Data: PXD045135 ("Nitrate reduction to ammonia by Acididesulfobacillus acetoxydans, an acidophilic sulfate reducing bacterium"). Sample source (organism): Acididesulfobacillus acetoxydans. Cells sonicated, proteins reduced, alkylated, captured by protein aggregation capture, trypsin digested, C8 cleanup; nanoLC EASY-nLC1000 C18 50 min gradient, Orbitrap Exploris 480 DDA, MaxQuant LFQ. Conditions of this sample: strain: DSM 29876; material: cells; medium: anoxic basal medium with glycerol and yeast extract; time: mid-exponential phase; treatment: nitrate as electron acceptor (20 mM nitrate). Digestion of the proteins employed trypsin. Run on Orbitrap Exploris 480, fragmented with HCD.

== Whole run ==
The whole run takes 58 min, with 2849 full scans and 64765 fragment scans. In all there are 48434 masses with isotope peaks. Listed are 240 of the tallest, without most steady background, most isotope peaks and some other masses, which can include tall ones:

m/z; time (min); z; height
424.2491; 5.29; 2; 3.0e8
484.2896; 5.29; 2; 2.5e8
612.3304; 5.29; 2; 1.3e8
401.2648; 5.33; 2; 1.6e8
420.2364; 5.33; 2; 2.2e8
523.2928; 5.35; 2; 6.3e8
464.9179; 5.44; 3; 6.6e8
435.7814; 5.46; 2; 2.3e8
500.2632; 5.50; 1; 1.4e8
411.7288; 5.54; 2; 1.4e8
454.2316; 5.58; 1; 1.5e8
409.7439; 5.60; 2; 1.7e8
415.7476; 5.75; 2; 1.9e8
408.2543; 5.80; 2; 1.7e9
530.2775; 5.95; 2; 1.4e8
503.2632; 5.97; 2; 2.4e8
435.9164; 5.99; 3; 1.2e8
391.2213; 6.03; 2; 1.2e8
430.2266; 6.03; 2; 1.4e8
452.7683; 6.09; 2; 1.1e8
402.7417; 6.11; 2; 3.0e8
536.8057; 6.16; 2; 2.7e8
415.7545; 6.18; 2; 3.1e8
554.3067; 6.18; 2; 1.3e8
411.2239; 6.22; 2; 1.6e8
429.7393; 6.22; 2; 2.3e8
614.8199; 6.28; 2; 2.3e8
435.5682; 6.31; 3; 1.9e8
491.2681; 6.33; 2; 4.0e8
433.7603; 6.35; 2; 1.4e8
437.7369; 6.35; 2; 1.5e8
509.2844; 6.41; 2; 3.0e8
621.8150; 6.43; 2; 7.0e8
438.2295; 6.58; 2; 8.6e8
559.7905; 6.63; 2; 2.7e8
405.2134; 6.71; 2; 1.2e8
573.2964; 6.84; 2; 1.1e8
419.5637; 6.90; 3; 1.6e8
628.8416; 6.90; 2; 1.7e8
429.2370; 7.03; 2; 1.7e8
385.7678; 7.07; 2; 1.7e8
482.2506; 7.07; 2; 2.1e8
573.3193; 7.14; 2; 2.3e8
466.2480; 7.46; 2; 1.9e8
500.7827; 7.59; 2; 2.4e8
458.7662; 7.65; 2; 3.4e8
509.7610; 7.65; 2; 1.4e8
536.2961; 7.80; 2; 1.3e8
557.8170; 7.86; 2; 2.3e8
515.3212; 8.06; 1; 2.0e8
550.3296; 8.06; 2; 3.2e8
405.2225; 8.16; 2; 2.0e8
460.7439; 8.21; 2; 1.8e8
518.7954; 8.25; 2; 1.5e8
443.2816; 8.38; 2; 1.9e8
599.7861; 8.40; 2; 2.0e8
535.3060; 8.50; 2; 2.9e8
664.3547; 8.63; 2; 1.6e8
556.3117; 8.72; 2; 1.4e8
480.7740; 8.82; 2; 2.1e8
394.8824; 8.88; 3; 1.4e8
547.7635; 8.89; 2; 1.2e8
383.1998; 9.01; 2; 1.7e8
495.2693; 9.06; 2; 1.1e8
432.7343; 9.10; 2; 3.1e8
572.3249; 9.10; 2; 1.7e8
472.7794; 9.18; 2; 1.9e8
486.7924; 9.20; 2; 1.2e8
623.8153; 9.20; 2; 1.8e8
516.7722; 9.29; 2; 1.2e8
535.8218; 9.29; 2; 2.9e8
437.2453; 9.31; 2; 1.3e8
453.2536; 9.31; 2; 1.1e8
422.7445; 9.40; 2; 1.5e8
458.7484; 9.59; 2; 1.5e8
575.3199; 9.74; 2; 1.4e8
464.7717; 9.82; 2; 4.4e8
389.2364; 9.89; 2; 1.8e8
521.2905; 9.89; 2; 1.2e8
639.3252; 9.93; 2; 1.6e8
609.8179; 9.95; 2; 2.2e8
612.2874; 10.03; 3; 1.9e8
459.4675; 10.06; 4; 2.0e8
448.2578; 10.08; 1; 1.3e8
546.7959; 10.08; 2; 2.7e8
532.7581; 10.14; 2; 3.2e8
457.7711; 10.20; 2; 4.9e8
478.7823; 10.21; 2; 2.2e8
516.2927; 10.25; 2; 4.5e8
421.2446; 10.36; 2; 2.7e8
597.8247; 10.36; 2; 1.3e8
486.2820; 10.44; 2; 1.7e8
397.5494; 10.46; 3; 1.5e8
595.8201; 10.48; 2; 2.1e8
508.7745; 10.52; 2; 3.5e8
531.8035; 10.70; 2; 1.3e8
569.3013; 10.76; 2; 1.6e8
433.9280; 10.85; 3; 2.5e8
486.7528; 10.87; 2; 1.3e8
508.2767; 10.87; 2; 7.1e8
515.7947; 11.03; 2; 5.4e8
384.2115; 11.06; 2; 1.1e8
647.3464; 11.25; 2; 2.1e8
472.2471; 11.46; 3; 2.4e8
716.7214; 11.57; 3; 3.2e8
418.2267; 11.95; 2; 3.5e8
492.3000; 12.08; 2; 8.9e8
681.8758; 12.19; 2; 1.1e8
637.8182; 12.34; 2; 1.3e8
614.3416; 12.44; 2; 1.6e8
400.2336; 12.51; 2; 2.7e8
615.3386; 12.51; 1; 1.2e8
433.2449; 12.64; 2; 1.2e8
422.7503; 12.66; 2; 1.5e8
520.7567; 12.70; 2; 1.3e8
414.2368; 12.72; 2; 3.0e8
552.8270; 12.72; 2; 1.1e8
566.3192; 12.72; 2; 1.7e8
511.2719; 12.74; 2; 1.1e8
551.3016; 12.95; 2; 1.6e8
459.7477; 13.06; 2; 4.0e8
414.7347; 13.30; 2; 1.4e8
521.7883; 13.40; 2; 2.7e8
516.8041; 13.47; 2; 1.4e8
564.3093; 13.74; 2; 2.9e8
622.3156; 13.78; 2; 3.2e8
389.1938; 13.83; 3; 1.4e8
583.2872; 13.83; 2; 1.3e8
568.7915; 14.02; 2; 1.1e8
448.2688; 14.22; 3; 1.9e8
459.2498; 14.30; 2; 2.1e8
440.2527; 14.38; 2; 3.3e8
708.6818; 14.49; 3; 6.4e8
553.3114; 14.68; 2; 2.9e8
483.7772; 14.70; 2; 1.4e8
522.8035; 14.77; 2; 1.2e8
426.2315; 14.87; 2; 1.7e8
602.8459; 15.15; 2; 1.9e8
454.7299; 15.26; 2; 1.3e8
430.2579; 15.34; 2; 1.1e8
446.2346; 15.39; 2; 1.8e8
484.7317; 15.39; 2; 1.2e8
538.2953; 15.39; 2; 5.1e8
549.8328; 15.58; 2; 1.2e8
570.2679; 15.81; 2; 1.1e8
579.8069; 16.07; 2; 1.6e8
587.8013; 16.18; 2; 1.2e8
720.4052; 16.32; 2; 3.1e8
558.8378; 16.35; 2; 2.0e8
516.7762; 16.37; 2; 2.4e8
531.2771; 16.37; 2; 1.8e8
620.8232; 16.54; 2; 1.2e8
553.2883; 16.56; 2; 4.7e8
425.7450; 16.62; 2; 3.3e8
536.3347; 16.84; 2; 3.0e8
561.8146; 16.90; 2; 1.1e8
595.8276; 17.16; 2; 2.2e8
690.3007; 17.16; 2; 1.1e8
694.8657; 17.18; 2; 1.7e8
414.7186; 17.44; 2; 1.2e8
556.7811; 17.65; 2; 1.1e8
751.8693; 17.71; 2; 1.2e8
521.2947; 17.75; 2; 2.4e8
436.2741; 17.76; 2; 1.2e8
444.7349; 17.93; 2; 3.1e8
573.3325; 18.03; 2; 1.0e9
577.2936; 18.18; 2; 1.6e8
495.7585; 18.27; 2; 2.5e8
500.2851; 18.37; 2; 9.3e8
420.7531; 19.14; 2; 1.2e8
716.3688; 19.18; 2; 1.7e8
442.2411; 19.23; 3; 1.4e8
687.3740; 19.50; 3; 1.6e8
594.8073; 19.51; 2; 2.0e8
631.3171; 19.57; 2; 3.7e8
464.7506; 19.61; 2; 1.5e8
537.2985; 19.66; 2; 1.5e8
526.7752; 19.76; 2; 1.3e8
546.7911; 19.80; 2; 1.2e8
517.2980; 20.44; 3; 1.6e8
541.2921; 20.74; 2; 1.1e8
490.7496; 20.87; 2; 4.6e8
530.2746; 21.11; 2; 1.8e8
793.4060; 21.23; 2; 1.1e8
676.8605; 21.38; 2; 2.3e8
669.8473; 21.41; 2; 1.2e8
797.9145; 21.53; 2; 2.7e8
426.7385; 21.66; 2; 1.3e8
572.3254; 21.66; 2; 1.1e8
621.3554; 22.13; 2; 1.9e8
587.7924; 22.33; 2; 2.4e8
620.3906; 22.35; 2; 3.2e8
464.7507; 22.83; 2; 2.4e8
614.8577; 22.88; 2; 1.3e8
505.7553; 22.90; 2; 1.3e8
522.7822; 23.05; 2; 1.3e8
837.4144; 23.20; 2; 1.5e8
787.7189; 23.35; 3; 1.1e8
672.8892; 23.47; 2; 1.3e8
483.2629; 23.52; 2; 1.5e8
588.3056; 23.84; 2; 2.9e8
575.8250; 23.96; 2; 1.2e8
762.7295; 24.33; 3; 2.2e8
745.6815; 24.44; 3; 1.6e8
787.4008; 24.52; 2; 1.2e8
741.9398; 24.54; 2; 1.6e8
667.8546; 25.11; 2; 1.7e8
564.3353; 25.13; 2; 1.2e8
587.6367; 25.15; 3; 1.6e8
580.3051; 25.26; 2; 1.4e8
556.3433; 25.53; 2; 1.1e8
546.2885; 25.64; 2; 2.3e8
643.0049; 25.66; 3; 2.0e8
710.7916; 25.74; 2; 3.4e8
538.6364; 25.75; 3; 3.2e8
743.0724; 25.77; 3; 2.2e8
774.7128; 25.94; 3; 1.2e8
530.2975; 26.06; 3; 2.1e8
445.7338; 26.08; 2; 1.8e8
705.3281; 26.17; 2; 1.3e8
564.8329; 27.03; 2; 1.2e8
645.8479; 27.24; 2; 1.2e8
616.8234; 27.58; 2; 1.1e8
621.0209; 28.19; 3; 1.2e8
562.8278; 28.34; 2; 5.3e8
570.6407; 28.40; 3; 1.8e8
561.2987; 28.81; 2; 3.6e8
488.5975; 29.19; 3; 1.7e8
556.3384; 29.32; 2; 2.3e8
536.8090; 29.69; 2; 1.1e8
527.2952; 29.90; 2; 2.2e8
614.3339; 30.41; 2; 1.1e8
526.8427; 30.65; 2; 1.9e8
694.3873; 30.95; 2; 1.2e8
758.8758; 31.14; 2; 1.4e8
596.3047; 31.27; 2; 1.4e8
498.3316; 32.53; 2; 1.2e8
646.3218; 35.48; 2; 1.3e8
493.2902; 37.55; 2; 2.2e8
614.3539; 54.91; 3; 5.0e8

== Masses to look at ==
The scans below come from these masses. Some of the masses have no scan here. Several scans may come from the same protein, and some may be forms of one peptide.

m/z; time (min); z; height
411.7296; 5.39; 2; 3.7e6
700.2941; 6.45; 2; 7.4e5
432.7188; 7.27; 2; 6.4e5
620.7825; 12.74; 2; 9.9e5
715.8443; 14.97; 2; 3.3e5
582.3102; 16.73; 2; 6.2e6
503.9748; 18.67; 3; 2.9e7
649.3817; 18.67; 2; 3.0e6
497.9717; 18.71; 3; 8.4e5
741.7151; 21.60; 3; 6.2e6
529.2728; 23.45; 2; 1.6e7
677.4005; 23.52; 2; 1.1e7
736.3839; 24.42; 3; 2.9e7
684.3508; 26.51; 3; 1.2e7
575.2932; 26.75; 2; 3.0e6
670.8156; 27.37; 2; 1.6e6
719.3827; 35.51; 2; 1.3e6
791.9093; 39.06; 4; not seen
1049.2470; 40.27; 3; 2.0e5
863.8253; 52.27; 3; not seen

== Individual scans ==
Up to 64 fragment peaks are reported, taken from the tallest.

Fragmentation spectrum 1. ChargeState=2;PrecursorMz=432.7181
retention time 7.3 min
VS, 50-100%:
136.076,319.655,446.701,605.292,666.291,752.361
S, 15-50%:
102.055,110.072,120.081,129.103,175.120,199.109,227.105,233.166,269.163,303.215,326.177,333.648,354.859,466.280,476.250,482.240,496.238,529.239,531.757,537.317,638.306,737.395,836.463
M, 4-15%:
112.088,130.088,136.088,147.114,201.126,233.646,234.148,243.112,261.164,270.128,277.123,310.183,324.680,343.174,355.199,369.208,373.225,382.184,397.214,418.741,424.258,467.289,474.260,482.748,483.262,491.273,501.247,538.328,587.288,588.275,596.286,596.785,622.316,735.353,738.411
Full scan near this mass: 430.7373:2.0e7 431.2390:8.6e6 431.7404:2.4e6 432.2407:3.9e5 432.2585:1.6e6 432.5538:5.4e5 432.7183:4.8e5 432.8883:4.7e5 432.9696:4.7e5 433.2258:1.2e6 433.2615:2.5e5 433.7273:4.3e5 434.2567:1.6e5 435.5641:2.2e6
Assigned peaks: none
Interpretation: unknown

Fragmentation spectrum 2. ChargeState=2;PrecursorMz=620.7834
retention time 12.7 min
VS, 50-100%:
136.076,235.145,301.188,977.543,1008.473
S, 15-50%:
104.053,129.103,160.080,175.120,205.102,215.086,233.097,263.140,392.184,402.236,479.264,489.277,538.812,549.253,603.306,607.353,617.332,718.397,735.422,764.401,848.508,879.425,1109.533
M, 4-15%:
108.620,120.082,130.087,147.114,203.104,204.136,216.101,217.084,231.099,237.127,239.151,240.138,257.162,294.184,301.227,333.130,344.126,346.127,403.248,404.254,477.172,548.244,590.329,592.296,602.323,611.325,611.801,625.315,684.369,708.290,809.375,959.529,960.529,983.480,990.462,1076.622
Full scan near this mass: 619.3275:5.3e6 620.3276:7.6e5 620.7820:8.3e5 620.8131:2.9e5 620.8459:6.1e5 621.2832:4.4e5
Assigned peaks:
- y1 +K, 147.114
- y2 +G, 204.136
- y3 +P, 301.188
- y4 +T, 402.236
- y6 +SQ, 617.332
- y7 +F, 764.401
- y8 +D, 879.425
- y9 +E, 1008.473
- y10 +T, 1109.533
- b2 +MT, 233.097
- b4 +ED, 477.172
- y1-H2O, 129.103
- y1-NH3, 130.087
- y9-H2O, 990.462
- b2-H2O, 215.086
- b3-H2O, 344.126
- a2, 205.102
- int(TED), 346.127
- imm(M), 104.053
- imm(F), 120.082
Interpretation: MTEDFSQTPGK 99%

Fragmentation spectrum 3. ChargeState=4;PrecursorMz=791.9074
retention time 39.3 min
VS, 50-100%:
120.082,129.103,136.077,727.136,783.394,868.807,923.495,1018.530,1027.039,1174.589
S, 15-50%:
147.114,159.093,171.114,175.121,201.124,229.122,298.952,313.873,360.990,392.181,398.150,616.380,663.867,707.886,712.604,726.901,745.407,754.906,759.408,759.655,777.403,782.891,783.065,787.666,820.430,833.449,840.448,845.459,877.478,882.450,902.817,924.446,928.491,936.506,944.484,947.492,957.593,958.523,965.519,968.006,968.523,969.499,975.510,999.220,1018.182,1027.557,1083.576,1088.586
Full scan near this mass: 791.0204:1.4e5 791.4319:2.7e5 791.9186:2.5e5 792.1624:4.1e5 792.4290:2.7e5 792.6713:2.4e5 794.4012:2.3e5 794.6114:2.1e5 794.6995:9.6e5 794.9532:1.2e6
Assigned peaks:
- y1 +R, 175.121
- y7, 928.491
- y10++ +LRE, 663.867
- y13++ +SPE, 820.430
- y17++, 1027.039
- y18++ +L, 1083.576
- y22+++, 868.807
- b3 +MEH, 398.150
- y17-NH3++, 1018.530
- imm(F), 120.082
- imm(Y), 136.077
Interpretation: MEHYPQNVLGDKLSPELRETLQTYFR 90%

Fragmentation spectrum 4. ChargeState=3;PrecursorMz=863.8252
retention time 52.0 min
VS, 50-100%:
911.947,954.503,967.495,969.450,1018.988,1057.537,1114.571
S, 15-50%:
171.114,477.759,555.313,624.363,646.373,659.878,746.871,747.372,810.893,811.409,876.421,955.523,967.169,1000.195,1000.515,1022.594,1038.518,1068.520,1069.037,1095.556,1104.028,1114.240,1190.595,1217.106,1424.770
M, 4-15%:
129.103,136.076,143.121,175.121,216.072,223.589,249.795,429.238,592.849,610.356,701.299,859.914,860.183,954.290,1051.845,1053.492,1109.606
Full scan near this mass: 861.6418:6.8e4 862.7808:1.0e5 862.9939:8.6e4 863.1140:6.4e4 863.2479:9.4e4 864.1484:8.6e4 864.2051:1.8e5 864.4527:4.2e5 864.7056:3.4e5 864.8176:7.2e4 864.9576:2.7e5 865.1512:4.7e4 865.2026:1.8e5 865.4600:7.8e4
Assigned peaks: none
Interpretation: unassigned

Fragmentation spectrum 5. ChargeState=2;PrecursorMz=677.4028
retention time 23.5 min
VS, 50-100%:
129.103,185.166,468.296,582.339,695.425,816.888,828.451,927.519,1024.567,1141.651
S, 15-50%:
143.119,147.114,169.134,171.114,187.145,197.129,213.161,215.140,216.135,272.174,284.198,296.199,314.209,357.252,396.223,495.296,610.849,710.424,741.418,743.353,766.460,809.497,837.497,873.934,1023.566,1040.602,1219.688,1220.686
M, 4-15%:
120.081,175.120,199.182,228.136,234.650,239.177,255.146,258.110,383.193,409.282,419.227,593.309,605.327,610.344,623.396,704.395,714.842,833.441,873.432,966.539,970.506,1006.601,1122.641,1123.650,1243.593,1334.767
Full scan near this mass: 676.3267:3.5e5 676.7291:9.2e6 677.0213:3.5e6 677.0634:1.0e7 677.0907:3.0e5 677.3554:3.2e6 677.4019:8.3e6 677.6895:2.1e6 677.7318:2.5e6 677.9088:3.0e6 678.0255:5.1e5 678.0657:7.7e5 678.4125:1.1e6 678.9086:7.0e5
Assigned peaks:
- y1 +K, 147.114
- y3 +PI, 357.252
- y7, 741.418
- y8 +S, 828.451
- y9 +V, 927.519
- y10 +I, 1040.602
- y11 +T, 1141.651
- b2 +IV, 213.161
- b3 +T, 314.209
- y1-H2O, 129.103
- y11-H2O, 1123.650
- b3-H2O, 296.199
- b4-H2O, 409.282
- a2, 185.166
Interpretation: IVTIVSPESAPIK 90%
Apparently also in the isolation window: VSKPGLQVPVGEAAINPVPR [z=3] - y1 175.120, y2 272.174, y4 468.296, y5 582.339, y6 695.425, b7 710.424, y7 766.460, b8 809.497, y8 837.497, y9 966.539, y10 1023.566, y12 1219.688

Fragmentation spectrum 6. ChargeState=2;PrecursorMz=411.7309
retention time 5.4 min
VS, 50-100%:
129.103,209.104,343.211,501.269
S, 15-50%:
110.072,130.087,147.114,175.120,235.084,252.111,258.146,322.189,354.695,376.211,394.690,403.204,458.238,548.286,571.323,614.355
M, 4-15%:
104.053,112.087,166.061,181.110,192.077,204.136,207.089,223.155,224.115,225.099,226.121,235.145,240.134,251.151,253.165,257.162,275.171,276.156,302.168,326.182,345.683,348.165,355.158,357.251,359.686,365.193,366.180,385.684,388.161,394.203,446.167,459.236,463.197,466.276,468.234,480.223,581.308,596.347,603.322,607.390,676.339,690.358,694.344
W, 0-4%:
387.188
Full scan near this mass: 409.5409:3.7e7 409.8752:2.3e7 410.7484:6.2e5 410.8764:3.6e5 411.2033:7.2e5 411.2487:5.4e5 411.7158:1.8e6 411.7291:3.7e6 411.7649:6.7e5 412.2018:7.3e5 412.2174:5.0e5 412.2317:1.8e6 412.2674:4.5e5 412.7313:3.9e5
Assigned peaks:
- y1 +K, 147.114
- y2 +E, 276.156
- y4 +PQ, 501.269
- y5 +L, 614.355
- y6++ +H, 376.211
- b2 +AH, 209.104
- b3 +L, 322.189
- b6 +PQE, 676.339
- y1-H2O, 129.103
- y1-NH3, 130.087
- y2-H2O, 258.146
- y3-NH3, 387.188
- y5-H2O, 596.347
- a2, 181.110
- imm(H), 110.072
Interpretation: AHLPQEK 98%

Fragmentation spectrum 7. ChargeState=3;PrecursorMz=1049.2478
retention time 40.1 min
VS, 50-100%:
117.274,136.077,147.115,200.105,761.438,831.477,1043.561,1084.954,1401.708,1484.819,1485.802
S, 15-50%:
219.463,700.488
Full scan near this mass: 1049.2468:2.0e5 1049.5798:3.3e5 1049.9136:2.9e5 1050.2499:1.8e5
Assigned peaks: none
Interpretation: not identified

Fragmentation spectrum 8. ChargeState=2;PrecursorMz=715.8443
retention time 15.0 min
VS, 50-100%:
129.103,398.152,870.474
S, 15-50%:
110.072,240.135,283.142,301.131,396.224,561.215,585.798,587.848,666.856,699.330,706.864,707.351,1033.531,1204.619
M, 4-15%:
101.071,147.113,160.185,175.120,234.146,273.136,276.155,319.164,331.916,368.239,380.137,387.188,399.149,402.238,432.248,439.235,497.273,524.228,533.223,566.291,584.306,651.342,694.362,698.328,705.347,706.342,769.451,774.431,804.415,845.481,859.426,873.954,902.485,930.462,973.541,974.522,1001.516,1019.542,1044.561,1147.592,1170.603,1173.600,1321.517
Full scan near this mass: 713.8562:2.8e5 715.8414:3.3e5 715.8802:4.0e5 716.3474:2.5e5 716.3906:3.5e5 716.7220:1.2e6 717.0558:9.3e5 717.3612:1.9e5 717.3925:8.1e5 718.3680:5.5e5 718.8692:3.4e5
Assigned peaks:
- y1 +K, 147.113
- y3 +GD, 319.164
- y4 +L, 432.248
- y8, 870.474
- y9 +Y, 1033.531
- y10 +H, 1170.603
- y10++, 585.798
- b3 +MEH, 398.152
- b4 +Y, 561.215
- y1-H2O, 129.103
- b3-H2O, 380.137
- a4, 533.223
- int(PQNV), 439.235
- imm(Q), 101.071
- imm(H), 110.072
Interpretation: MEHYPQNVLGDK 99%

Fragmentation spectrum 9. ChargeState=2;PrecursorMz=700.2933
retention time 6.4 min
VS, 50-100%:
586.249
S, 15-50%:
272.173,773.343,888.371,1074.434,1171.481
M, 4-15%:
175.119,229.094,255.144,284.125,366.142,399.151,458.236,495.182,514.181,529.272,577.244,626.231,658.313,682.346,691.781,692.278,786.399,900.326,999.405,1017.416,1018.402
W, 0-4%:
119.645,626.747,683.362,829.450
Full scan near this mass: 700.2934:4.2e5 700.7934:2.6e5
Assigned peaks:
- y1 +R, 175.119
- y2 +P, 272.173
- y4 +GE, 458.236
- y5 +A, 529.272
- y6 +E, 658.313
- y7 +D, 773.343
- y8 +D, 888.371
- y9 +E, 1017.416
- y10 +G, 1074.434
- y11 +P, 1171.481
- y11++, 586.249
- b3 +GGN, 229.094
- y2-NH3, 255.144
- y9-H2O, 999.405
- y11-H2O++, 577.244
- b5-NH3, 366.142
- b6-NH3, 495.182
- parent-NH3++, 691.781
- int(PGE), 284.125
- int(PGED), 399.151
- int(PGEDD), 514.181
- parent-NH3++ M+1, 692.278
Interpretation: GGNPGEDDEAGEPR 99%

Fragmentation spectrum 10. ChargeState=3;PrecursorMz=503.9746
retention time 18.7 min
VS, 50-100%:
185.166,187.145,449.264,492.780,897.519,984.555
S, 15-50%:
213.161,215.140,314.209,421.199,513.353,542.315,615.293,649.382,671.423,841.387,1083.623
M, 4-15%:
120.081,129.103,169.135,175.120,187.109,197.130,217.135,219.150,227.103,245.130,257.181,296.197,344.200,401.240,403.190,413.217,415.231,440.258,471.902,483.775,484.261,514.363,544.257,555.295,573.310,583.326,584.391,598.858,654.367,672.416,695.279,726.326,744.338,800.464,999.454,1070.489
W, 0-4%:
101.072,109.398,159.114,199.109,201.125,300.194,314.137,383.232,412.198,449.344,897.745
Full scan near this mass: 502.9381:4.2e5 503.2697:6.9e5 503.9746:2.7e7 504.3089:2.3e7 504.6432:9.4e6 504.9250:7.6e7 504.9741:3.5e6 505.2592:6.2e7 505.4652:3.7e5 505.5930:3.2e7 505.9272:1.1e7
Compared with scan 5, the neutral mass is about 156.11 Da heavier. Recurring here: scan 5's b2 and b3. Shifted by that mass: that scan's y3 to 513.353 (y4 here), y7 to 897.519 (y8 here), y8 to 984.555 (y9 here), y9 to 1083.623 (y10 here).
Assigned peaks:
- y1 +R, 175.120
- y4 +PIK, 513.353
- y4++, 257.181
- y5 +A, 584.391
- y6 +S, 671.423
- y7 +E, 800.464
- y8 +P, 897.519
- y8++, 449.264
- y9 +S, 984.555
- y9++, 492.780
- y10 +V, 1083.623
- y10++, 542.315
- y11++ +I, 598.858
- y12++ +T, 649.382
- b2 +IV, 213.161
- b3 +T, 314.209
- y8-H2O++, 440.258
- y9-H2O++, 483.775
- y9-NH3++, 484.261
- b3-H2O, 296.197
- a2, 185.166
- int(VS-CO), 159.114
- int(VS), 187.109
- int(TI-CO), 187.145
- int(PE-CO), 199.109
- int(VT), 201.125
- int(TI), 215.140
- int(PE), 227.103
- int(IVS), 300.194
- int(SPE), 314.137
- int(TIVS), 401.240
Interpretation: IVTIVSPESAPIKR 99%
Apparently also in the isolation window: VPFVASAPEAMHEK [z=3] - b2 197.130, b3 344.200, y3 413.217, y4 544.257, y5 615.293, y6 744.338, y7 841.387

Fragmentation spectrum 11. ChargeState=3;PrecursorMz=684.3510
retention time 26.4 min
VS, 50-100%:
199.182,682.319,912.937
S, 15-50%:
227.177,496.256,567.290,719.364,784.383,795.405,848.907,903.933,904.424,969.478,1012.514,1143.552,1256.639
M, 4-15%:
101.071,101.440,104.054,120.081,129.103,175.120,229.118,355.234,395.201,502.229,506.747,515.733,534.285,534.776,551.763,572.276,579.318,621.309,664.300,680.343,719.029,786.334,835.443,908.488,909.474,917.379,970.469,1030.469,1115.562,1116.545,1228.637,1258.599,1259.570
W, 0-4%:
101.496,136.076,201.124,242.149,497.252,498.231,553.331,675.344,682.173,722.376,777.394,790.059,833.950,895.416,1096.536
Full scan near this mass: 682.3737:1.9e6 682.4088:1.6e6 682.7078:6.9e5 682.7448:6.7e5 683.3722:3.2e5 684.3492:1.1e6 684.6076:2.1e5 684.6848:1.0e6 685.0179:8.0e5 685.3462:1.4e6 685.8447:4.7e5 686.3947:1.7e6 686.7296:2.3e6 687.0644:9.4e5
Assigned peaks:
- y1 +R, 175.120
- y3 +YG, 395.201
- y4 +T, 496.256
- y5 +A, 567.290
- y6 +D, 682.319
- y7 +I, 795.405
- y8 +L, 908.488
- y14++, 784.383
- y15++ +E, 848.907
- y16++ +Q, 912.937
- y17++ +I, 969.478
- b2 +II, 227.177
- b3 +Q, 355.234
- b9, 1012.514
- b10 +M, 1143.552
- b10++, 572.276
- b11 +L, 1256.639
- y6-H2O, 664.300
- y7-H2O, 777.394
- y16-H2O++, 903.933
- y16-NH3++, 904.424
- a2, 199.182
- a10, 1115.562
- a11, 1228.637
- int(ID-CO), 201.124
- int(ID), 229.118
- int(IQ), 242.149
- imm(Q), 101.071
- imm(M), 104.054
- imm(Y), 136.076
Interpretation: IIQEARDEGMLIDATYGR 99%

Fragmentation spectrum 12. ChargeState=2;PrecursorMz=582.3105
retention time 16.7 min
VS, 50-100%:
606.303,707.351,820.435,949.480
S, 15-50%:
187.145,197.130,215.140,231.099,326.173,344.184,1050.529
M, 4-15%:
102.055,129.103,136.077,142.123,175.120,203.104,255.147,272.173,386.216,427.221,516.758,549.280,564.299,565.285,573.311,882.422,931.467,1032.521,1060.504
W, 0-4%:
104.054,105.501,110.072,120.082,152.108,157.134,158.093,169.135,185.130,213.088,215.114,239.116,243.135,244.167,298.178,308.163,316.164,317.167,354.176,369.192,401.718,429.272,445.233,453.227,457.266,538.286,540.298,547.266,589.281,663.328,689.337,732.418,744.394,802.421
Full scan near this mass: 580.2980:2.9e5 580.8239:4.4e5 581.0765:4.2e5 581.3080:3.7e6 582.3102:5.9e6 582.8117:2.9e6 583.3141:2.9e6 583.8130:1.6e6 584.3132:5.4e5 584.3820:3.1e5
Assigned peaks:
- y1 +R, 175.120
- y2 +P, 272.173
- y3 +N, 386.216
- y4 +Y, 549.280
- y5 +G, 606.303
- y6 +T, 707.351
- y6++, 354.176
- y7 +L, 820.435
- y8 +E, 949.480
- y9 +T, 1050.529
- b2 +IT, 215.140
- b3 +E, 344.184
- b4 +L, 457.266
- y1-NH3, 158.093
- y2-NH3, 255.147
- y3-NH3, 369.192
- y5-NH3, 589.281
- y6-H2O, 689.337
- y7-H2O, 802.421
- y7-H2O++, 401.718
- y8-H2O, 931.467
- y9-H2O, 1032.521
- y9-H2O++, 516.758
- b2-H2O, 197.130
- b3-H2O, 326.173
- a2, 187.145
- a4, 429.272
- int(TE-CO), 203.104
- int(TE-H2O), 213.088
- int(TE), 231.099
- int(EL), 243.135
- int(TELT), 445.233
- imm(E), 102.055
- imm(Y), 136.077
Interpretation: ITELTGYNPR 99%

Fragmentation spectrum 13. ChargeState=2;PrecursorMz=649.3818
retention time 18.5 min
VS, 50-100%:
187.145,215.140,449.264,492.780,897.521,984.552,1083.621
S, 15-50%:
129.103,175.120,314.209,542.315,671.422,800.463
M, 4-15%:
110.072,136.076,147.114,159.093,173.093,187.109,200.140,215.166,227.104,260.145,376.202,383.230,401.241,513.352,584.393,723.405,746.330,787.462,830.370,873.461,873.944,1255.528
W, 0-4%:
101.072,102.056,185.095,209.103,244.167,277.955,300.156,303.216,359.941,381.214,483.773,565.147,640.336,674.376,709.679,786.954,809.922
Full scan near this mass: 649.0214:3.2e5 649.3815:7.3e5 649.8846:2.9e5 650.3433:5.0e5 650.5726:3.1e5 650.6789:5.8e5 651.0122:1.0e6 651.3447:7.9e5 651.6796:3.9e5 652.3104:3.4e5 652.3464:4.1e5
Against scan 10, this peptide measures about 212.15 Da lighter. The two peak together, so the shorter may have broken off the longer in the ion source. Recurring here: that scan's y6, y7, y8, y8++, y9, y9++, y10 and y10++.
Assigned peaks:
- y1 +R, 175.120
- y2 +K, 303.216
- y4 +PI, 513.352
- y5 +A, 584.393
- y6 +S, 671.422
- y7 +E, 800.463
- y8 +P, 897.521
- y8++, 449.264
- y9 +S, 984.552
- y9++, 492.780
- y10 +V, 1083.621
- y10++, 542.315
- b2 +TI, 215.140
- b3 +V, 314.209
- b4 +S, 401.241
- y9-H2O++, 483.773
- b4-H2O, 383.230
- a2, 187.145
- int(SP), 185.095
- int(VS), 187.109
- int(PE), 227.104
- imm(E), 102.056
Interpretation: TIVSPESAPIKR 99%

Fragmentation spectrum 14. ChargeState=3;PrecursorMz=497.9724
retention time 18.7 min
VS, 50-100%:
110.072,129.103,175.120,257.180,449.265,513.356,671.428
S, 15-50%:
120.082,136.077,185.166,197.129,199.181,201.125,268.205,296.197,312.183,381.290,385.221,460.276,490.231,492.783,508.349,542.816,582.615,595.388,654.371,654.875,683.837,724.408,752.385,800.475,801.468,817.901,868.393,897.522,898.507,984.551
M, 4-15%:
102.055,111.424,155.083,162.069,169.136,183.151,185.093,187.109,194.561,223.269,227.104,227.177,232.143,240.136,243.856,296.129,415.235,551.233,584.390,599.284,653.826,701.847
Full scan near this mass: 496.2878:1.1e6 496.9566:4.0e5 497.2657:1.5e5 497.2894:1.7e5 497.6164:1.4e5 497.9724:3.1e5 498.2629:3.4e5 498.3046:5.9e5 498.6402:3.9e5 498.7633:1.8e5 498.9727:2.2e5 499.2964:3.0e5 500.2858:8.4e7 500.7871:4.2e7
Against scan 10, the neutral mass is about 18.01 Da lighter. Shared peaks include that scan's y4++, y5, y6, y7, y8, y8++, y9 and y9++. Moved by the same mass: scan 10's b3 to 296.197.
Assigned peaks:
- y1 +R, 175.120
- y4 +PIK, 513.356
- y4++, 257.180
- y5 +A, 584.390
- y6 +S, 671.428
- y7 +E, 800.475
- y8 +P, 897.522
- y8++, 449.265
- y9 +S, 984.551
- y9++, 492.783
- y13+++, 460.276
- b3 +IVT(-18.01), 296.197
- b5 +IV, 508.349
- b6 +S, 595.388
- a2, 185.166
- a3, 268.205
- imm(E), 102.055
Interpretation: IVT(-18.01)IVSPESAPIKR 80%

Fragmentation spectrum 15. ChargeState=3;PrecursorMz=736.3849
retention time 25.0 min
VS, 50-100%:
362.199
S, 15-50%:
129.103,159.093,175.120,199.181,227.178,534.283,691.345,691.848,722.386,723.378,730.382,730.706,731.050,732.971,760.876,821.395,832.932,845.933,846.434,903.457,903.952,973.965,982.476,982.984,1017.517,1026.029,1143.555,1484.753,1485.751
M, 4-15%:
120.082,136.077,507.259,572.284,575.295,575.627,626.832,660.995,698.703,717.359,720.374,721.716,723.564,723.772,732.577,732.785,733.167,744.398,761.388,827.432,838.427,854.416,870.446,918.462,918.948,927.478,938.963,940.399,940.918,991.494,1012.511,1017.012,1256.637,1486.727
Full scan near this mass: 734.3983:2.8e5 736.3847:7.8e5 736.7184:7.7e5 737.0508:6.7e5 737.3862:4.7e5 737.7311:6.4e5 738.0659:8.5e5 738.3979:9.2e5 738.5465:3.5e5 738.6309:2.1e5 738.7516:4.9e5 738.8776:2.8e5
Compared with scan 11, this peptide measures about 156.10 Da heavier. Shared peaks include scan 11's b2, b9, b10, b10++, b11 and y1. Moved by the same mass: scan 11's y6 to 838.427 (y7 here).
Assigned peaks:
- y1 +R, 175.120
- y6++, 362.199
- y7 +D, 838.427
- y11++, 626.832
- y12++ +E, 691.345
- y17+++, 660.995
- b2 +II, 227.178
- b9, 1012.511
- b10 +M, 1143.555
- b10++, 572.284
- b11 +L, 1256.637
- b13 +ID, 1484.753
- b17++, 938.963
- b18++ +R, 1017.012
- y4-NH3, 534.283
- y7-NH3, 821.395
- y16-NH3++, 918.462
- y17-NH3++, 982.476
- a2, 199.181
- parent-H2O+++, 730.382
- parent-NH3+++, 730.706
- imm(Y), 136.077
- y12++ M+1, 691.848
- y17-NH3++ M+1, 982.984
- b18++ M+1, 1017.517
- b13 M+1, 1485.751
Interpretation: IIQEARDEGMLIDATYGRR 99%

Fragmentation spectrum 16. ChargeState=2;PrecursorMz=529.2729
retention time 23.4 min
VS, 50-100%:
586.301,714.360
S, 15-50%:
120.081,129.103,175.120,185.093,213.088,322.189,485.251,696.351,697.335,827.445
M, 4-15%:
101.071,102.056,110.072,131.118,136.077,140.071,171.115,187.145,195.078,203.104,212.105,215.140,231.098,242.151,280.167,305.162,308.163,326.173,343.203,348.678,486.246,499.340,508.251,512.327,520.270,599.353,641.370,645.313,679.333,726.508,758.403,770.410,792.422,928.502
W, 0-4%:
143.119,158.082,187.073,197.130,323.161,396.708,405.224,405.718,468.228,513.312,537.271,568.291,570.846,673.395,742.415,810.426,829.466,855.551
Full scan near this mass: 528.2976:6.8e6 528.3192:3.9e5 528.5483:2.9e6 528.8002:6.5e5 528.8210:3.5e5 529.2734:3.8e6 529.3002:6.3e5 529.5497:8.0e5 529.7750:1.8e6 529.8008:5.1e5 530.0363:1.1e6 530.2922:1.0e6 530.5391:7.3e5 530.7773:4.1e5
Assigned peaks:
- y1 +R, 175.120
- y2 +F, 322.189
- y3 +Y, 485.251
- y4 +T, 586.301
- y5 +Q, 714.360
- y6 +L, 827.445
- y7 +T, 928.502
- b2 +ET, 231.098
- y2-NH3, 305.162
- y3-NH3, 468.228
- y4-H2O, 568.291
- y5-H2O, 696.351
- y5-NH3, 697.335
- y5-H2O++, 348.678
- y6-NH3, 810.426
- y6-H2O++, 405.224
- b2-H2O, 213.088
- b3-H2O, 326.173
- a1, 102.056
- a2, 203.104
- parent-H2O++, 520.270
- int(TL-CO), 187.145
- int(TL-H2O), 197.130
- int(TL), 215.140
- int(LQ), 242.151
- imm(Q), 101.071
- imm(F), 120.081
- imm(Y), 136.077
Interpretation: ETLQTYFR 99%
Apparently also in the isolation window: LRLEEEFGGEVEKVPVKR [z=4] - y4 499.340, b5 641.370, b6 770.410, y7 855.551

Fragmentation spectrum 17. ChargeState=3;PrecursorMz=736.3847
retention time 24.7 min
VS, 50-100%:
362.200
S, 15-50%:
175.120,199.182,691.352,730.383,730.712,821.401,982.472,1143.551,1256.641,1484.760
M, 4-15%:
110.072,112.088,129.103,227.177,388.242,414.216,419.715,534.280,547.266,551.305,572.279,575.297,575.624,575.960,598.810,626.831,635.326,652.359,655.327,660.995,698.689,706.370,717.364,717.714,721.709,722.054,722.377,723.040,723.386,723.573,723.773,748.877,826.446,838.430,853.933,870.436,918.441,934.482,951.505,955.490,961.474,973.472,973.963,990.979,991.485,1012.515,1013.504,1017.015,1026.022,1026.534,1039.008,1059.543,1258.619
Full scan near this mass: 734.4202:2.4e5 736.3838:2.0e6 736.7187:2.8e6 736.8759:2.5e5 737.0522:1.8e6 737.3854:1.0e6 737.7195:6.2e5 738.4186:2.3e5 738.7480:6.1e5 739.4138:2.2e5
Same precursor as scan 15 and at about the same time. Shared peaks include scan 15's b13, b18++, y1, y6++, y7, y11++, y12++ and y17+++.
Assigned peaks:
- y1 +R, 175.120
- y3 +GR, 388.242
- y4 +Y, 551.305
- y5 +T, 652.359
- y6 +A, 723.386
- y6++, 362.200
- y7 +D, 838.430
- y7++, 419.715
- y8 +I, 951.505
- y11++ +GML, 626.831
- y12++ +E, 691.352
- y13++ +D, 748.877
- y17++, 990.979
- y17+++, 660.995
- y18+++ +I, 698.689
- b2 +II, 227.177
- b7, 826.446
- b8 +E, 955.490
- b9 +G, 1012.515
- b10 +M, 1143.551
- b10++, 572.279
- b11 +L, 1256.641
- b13 +ID, 1484.760
- b18++, 1017.015
- y4-NH3, 534.280
- y5-NH3, 635.326
- y6-NH3, 706.370
- y7-NH3, 821.401
- y8-NH3, 934.482
- y15-NH3++, 853.933
- y16-NH3++, 918.441
- y17-NH3++, 982.472
- y18-NH3++, 1039.008
- a2, 199.182
- parent-H2O+++, 730.383
- parent-NH3+++, 730.712
- imm(R-NH3), 112.088
- y17++ M+1, 991.485
Interpretation: IIQEARDEGMLIDATYGRR 99%

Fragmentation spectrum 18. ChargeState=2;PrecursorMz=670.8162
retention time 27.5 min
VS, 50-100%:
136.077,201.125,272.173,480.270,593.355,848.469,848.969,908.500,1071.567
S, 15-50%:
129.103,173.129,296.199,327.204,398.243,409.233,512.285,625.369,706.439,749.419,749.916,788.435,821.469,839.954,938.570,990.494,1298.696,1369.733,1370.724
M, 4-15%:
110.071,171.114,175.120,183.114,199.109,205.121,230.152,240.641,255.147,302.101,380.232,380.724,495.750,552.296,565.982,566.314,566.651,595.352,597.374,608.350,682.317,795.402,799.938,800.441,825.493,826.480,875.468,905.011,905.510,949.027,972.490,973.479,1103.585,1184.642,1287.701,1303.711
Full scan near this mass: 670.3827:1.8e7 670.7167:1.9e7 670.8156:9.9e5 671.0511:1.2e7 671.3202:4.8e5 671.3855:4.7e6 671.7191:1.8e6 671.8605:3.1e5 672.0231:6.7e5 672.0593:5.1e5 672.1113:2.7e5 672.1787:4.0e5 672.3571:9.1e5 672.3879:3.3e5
Relative to scan 11, the neutral mass is about 710.41 Da lighter. Shared peaks include that scan's y1, y6, y7 and y8. Shifted by that mass: scan 11's b9 to 302.101 (b3 here).
Assigned peaks:
- y1 +R, 175.120
- y6, 682.317
- y7 +I, 795.402
- y8 +L, 908.500
- b3 +DEG, 302.101
- imm(Y), 136.077
Interpretation: DEGMLIDATYGR 90%
Apparently also in the isolation window: LSIPTKANLYSDLIAHPR [z=3] - b2 201.125, y2 272.173, y3 409.233, y4 480.270, y5 593.355, y6 706.439, y7 821.469, b8 825.493, b9 938.570, y9 1071.567, y10 1184.642, y11 1298.696, y12 1369.733

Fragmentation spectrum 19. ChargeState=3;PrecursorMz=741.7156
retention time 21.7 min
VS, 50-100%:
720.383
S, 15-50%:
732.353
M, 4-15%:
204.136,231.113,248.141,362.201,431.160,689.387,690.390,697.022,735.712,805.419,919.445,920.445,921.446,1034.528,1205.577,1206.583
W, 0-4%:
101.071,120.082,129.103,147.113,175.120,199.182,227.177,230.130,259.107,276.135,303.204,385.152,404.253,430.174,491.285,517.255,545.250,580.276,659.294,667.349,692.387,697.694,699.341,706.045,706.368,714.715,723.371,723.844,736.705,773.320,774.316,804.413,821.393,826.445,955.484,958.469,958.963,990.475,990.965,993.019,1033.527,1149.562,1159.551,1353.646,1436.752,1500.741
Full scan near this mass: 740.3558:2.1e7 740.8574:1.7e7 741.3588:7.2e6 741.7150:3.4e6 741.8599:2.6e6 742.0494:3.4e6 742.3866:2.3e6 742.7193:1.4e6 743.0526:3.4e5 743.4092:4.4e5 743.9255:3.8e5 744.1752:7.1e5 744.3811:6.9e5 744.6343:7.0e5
Relative to scan 15, the neutral mass is about 15.99 Da heavier. The peaks in common include that scan's b2, y1 and y6++. Moved by the same mass, divided by the ion's charge: that scan's b10 to 1159.551, b10++ to 580.276, b13 to 1500.741, y12++ to 699.341.
Assigned peaks:
- y1 +R, 175.120
- y6++, 362.201
- y12++, 699.341
- b2 +II, 227.177
- b7, 826.445
- b8 +E, 955.484
- b10 +GM(+15.99), 1159.551
- b10++, 580.276
- b13 +LID, 1500.741
- y6-NH3, 706.368
- y7-NH3, 821.393
- y12-CH4SO++, 667.349
- y17-NH3++, 990.475
- b13-CH4SO, 1436.752
- a2, 199.182
- parent-CH4SO+++, 720.383
- parent-H2O+++, 735.712
- imm(Q), 101.071
Interpretation: IIQEARDEGM(+15.99)LIDATYGRR 90%
Apparently also in the isolation window: QFGDLDDPTSTVGK [z=2] - y1 147.113, y2 204.136, b2 276.135, y3 303.204, y4 404.253, y5 491.285, y7 689.387, y8 804.413, y9 919.445

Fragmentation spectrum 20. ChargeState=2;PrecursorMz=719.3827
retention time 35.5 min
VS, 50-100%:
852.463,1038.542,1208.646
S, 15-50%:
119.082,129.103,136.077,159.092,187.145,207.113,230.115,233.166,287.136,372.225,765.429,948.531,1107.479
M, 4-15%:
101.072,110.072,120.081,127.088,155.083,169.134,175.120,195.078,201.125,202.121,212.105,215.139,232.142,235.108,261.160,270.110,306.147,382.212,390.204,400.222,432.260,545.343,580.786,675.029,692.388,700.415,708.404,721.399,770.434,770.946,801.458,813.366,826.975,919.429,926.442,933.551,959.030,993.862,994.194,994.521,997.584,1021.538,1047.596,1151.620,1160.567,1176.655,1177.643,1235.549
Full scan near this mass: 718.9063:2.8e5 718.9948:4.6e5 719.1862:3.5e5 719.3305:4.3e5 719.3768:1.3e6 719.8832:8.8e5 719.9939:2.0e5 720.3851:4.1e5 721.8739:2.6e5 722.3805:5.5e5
Assigned peaks:
- y1 +R, 175.120
- y2 +G, 232.142
- y4 +SL, 432.260
- y5 +L, 545.343
- y6 +Y, 708.404
- y7 +G, 765.429
- y8 +S, 852.463
- y9 +W, 1038.542
- y10 +L, 1151.620
- y11 +G, 1208.646
- b2 +TQ, 230.115
- b3 +G, 287.136
- b4 +L, 400.222
- b2-H2O, 212.105
- b3-NH3, 270.110
- b4-H2O, 382.212
- a2, 202.121
- a4, 372.225
- int(LS), 201.125
- imm(Q), 101.072
- imm(Y), 136.077
- imm(W), 159.092
Interpretation: TQGLWSGYLSLGR 99%
Apparently also in the isolation window: FIEVFTANQVLR [z=2] - b2 261.160, b3 390.204, y6 700.415, y7 801.458, y8 948.531, y9 1047.596

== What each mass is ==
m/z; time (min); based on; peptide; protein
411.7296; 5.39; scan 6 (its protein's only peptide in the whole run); AHLPQEK; Elongator protein 3/MiaB/NifB (A0A8S0W266) (rests on one peptide)
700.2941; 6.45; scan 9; GGNPGEDDEAGEPR; hisB
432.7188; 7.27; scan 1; not assigned; -
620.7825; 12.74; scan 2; MTEDFSQTPGK; hisB
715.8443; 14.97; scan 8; MEHYPQNVLGDK; Homeodomain-like (A0A8S0XD72)
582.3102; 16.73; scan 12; ITELTGYNPR; Homeodomain-like (A0A8S0XD72)
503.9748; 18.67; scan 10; IVTIVSPESAPIKR; Putative regulatory protein DEACI_0134 (A0A8S0WQS7)
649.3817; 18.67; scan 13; TIVSPESAPIKR; Putative regulatory protein DEACI_0134 (A0A8S0WQS7)
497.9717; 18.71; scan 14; IVT(-18.01)IVSPESAPIKR (uncertain); Putative regulatory protein DEACI_0134 (A0A8S0WQS7), if the peptide is right
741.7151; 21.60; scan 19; IIQEARDEGM(+15.99)LIDATYGRR; Putative regulatory protein DEACI_0134 (A0A8S0WQS7)
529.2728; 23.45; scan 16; ETLQTYFR; Homeodomain-like (A0A8S0XD72)
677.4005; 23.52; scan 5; IVTIVSPESAPIK; Putative regulatory protein DEACI_0134 (A0A8S0WQS7)
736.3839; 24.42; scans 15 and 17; IIQEARDEGMLIDATYGRR; Putative regulatory protein DEACI_0134 (A0A8S0WQS7)
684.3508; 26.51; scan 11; IIQEARDEGMLIDATYGR; Putative regulatory protein DEACI_0134 (A0A8S0WQS7)
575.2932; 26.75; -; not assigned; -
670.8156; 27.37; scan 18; DEGMLIDATYGR; Putative regulatory protein DEACI_0134 (A0A8S0WQS7)
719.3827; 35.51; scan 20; TQGLWSGYLSLGR; Homeodomain-like (A0A8S0XD72)
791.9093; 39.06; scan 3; MEHYPQNVLGDKLSPELRETLQTYFR; Homeodomain-like (A0A8S0XD72)
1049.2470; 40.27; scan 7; not assigned; -
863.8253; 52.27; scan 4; not assigned; -

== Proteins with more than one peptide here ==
- Scans 2 and 9: 2 peptides of Imidazoleglycerol-phosphate dehydratase (hisB, A0A8S0W4G6). These scans cover residues 18-28 and 107-120 of its 318 residues.
- Scans 3, 8, 12, 16 and 20: 5 peptides of Homeodomain-like (DEACI_4029, A0A8S0XD72). These scans cover residues 113-125, 159-184 and 210-219 of its 236 residues.
- Scans 5, 10, 11, 13, 15, 17, 18 and 19: 6 peptides of Putative regulatory protein DEACI_0134 (DEACI_0134, A0A8S0WQS7). These scans cover residues 19-51 of its 91 residues. Scan 14 may belong here too.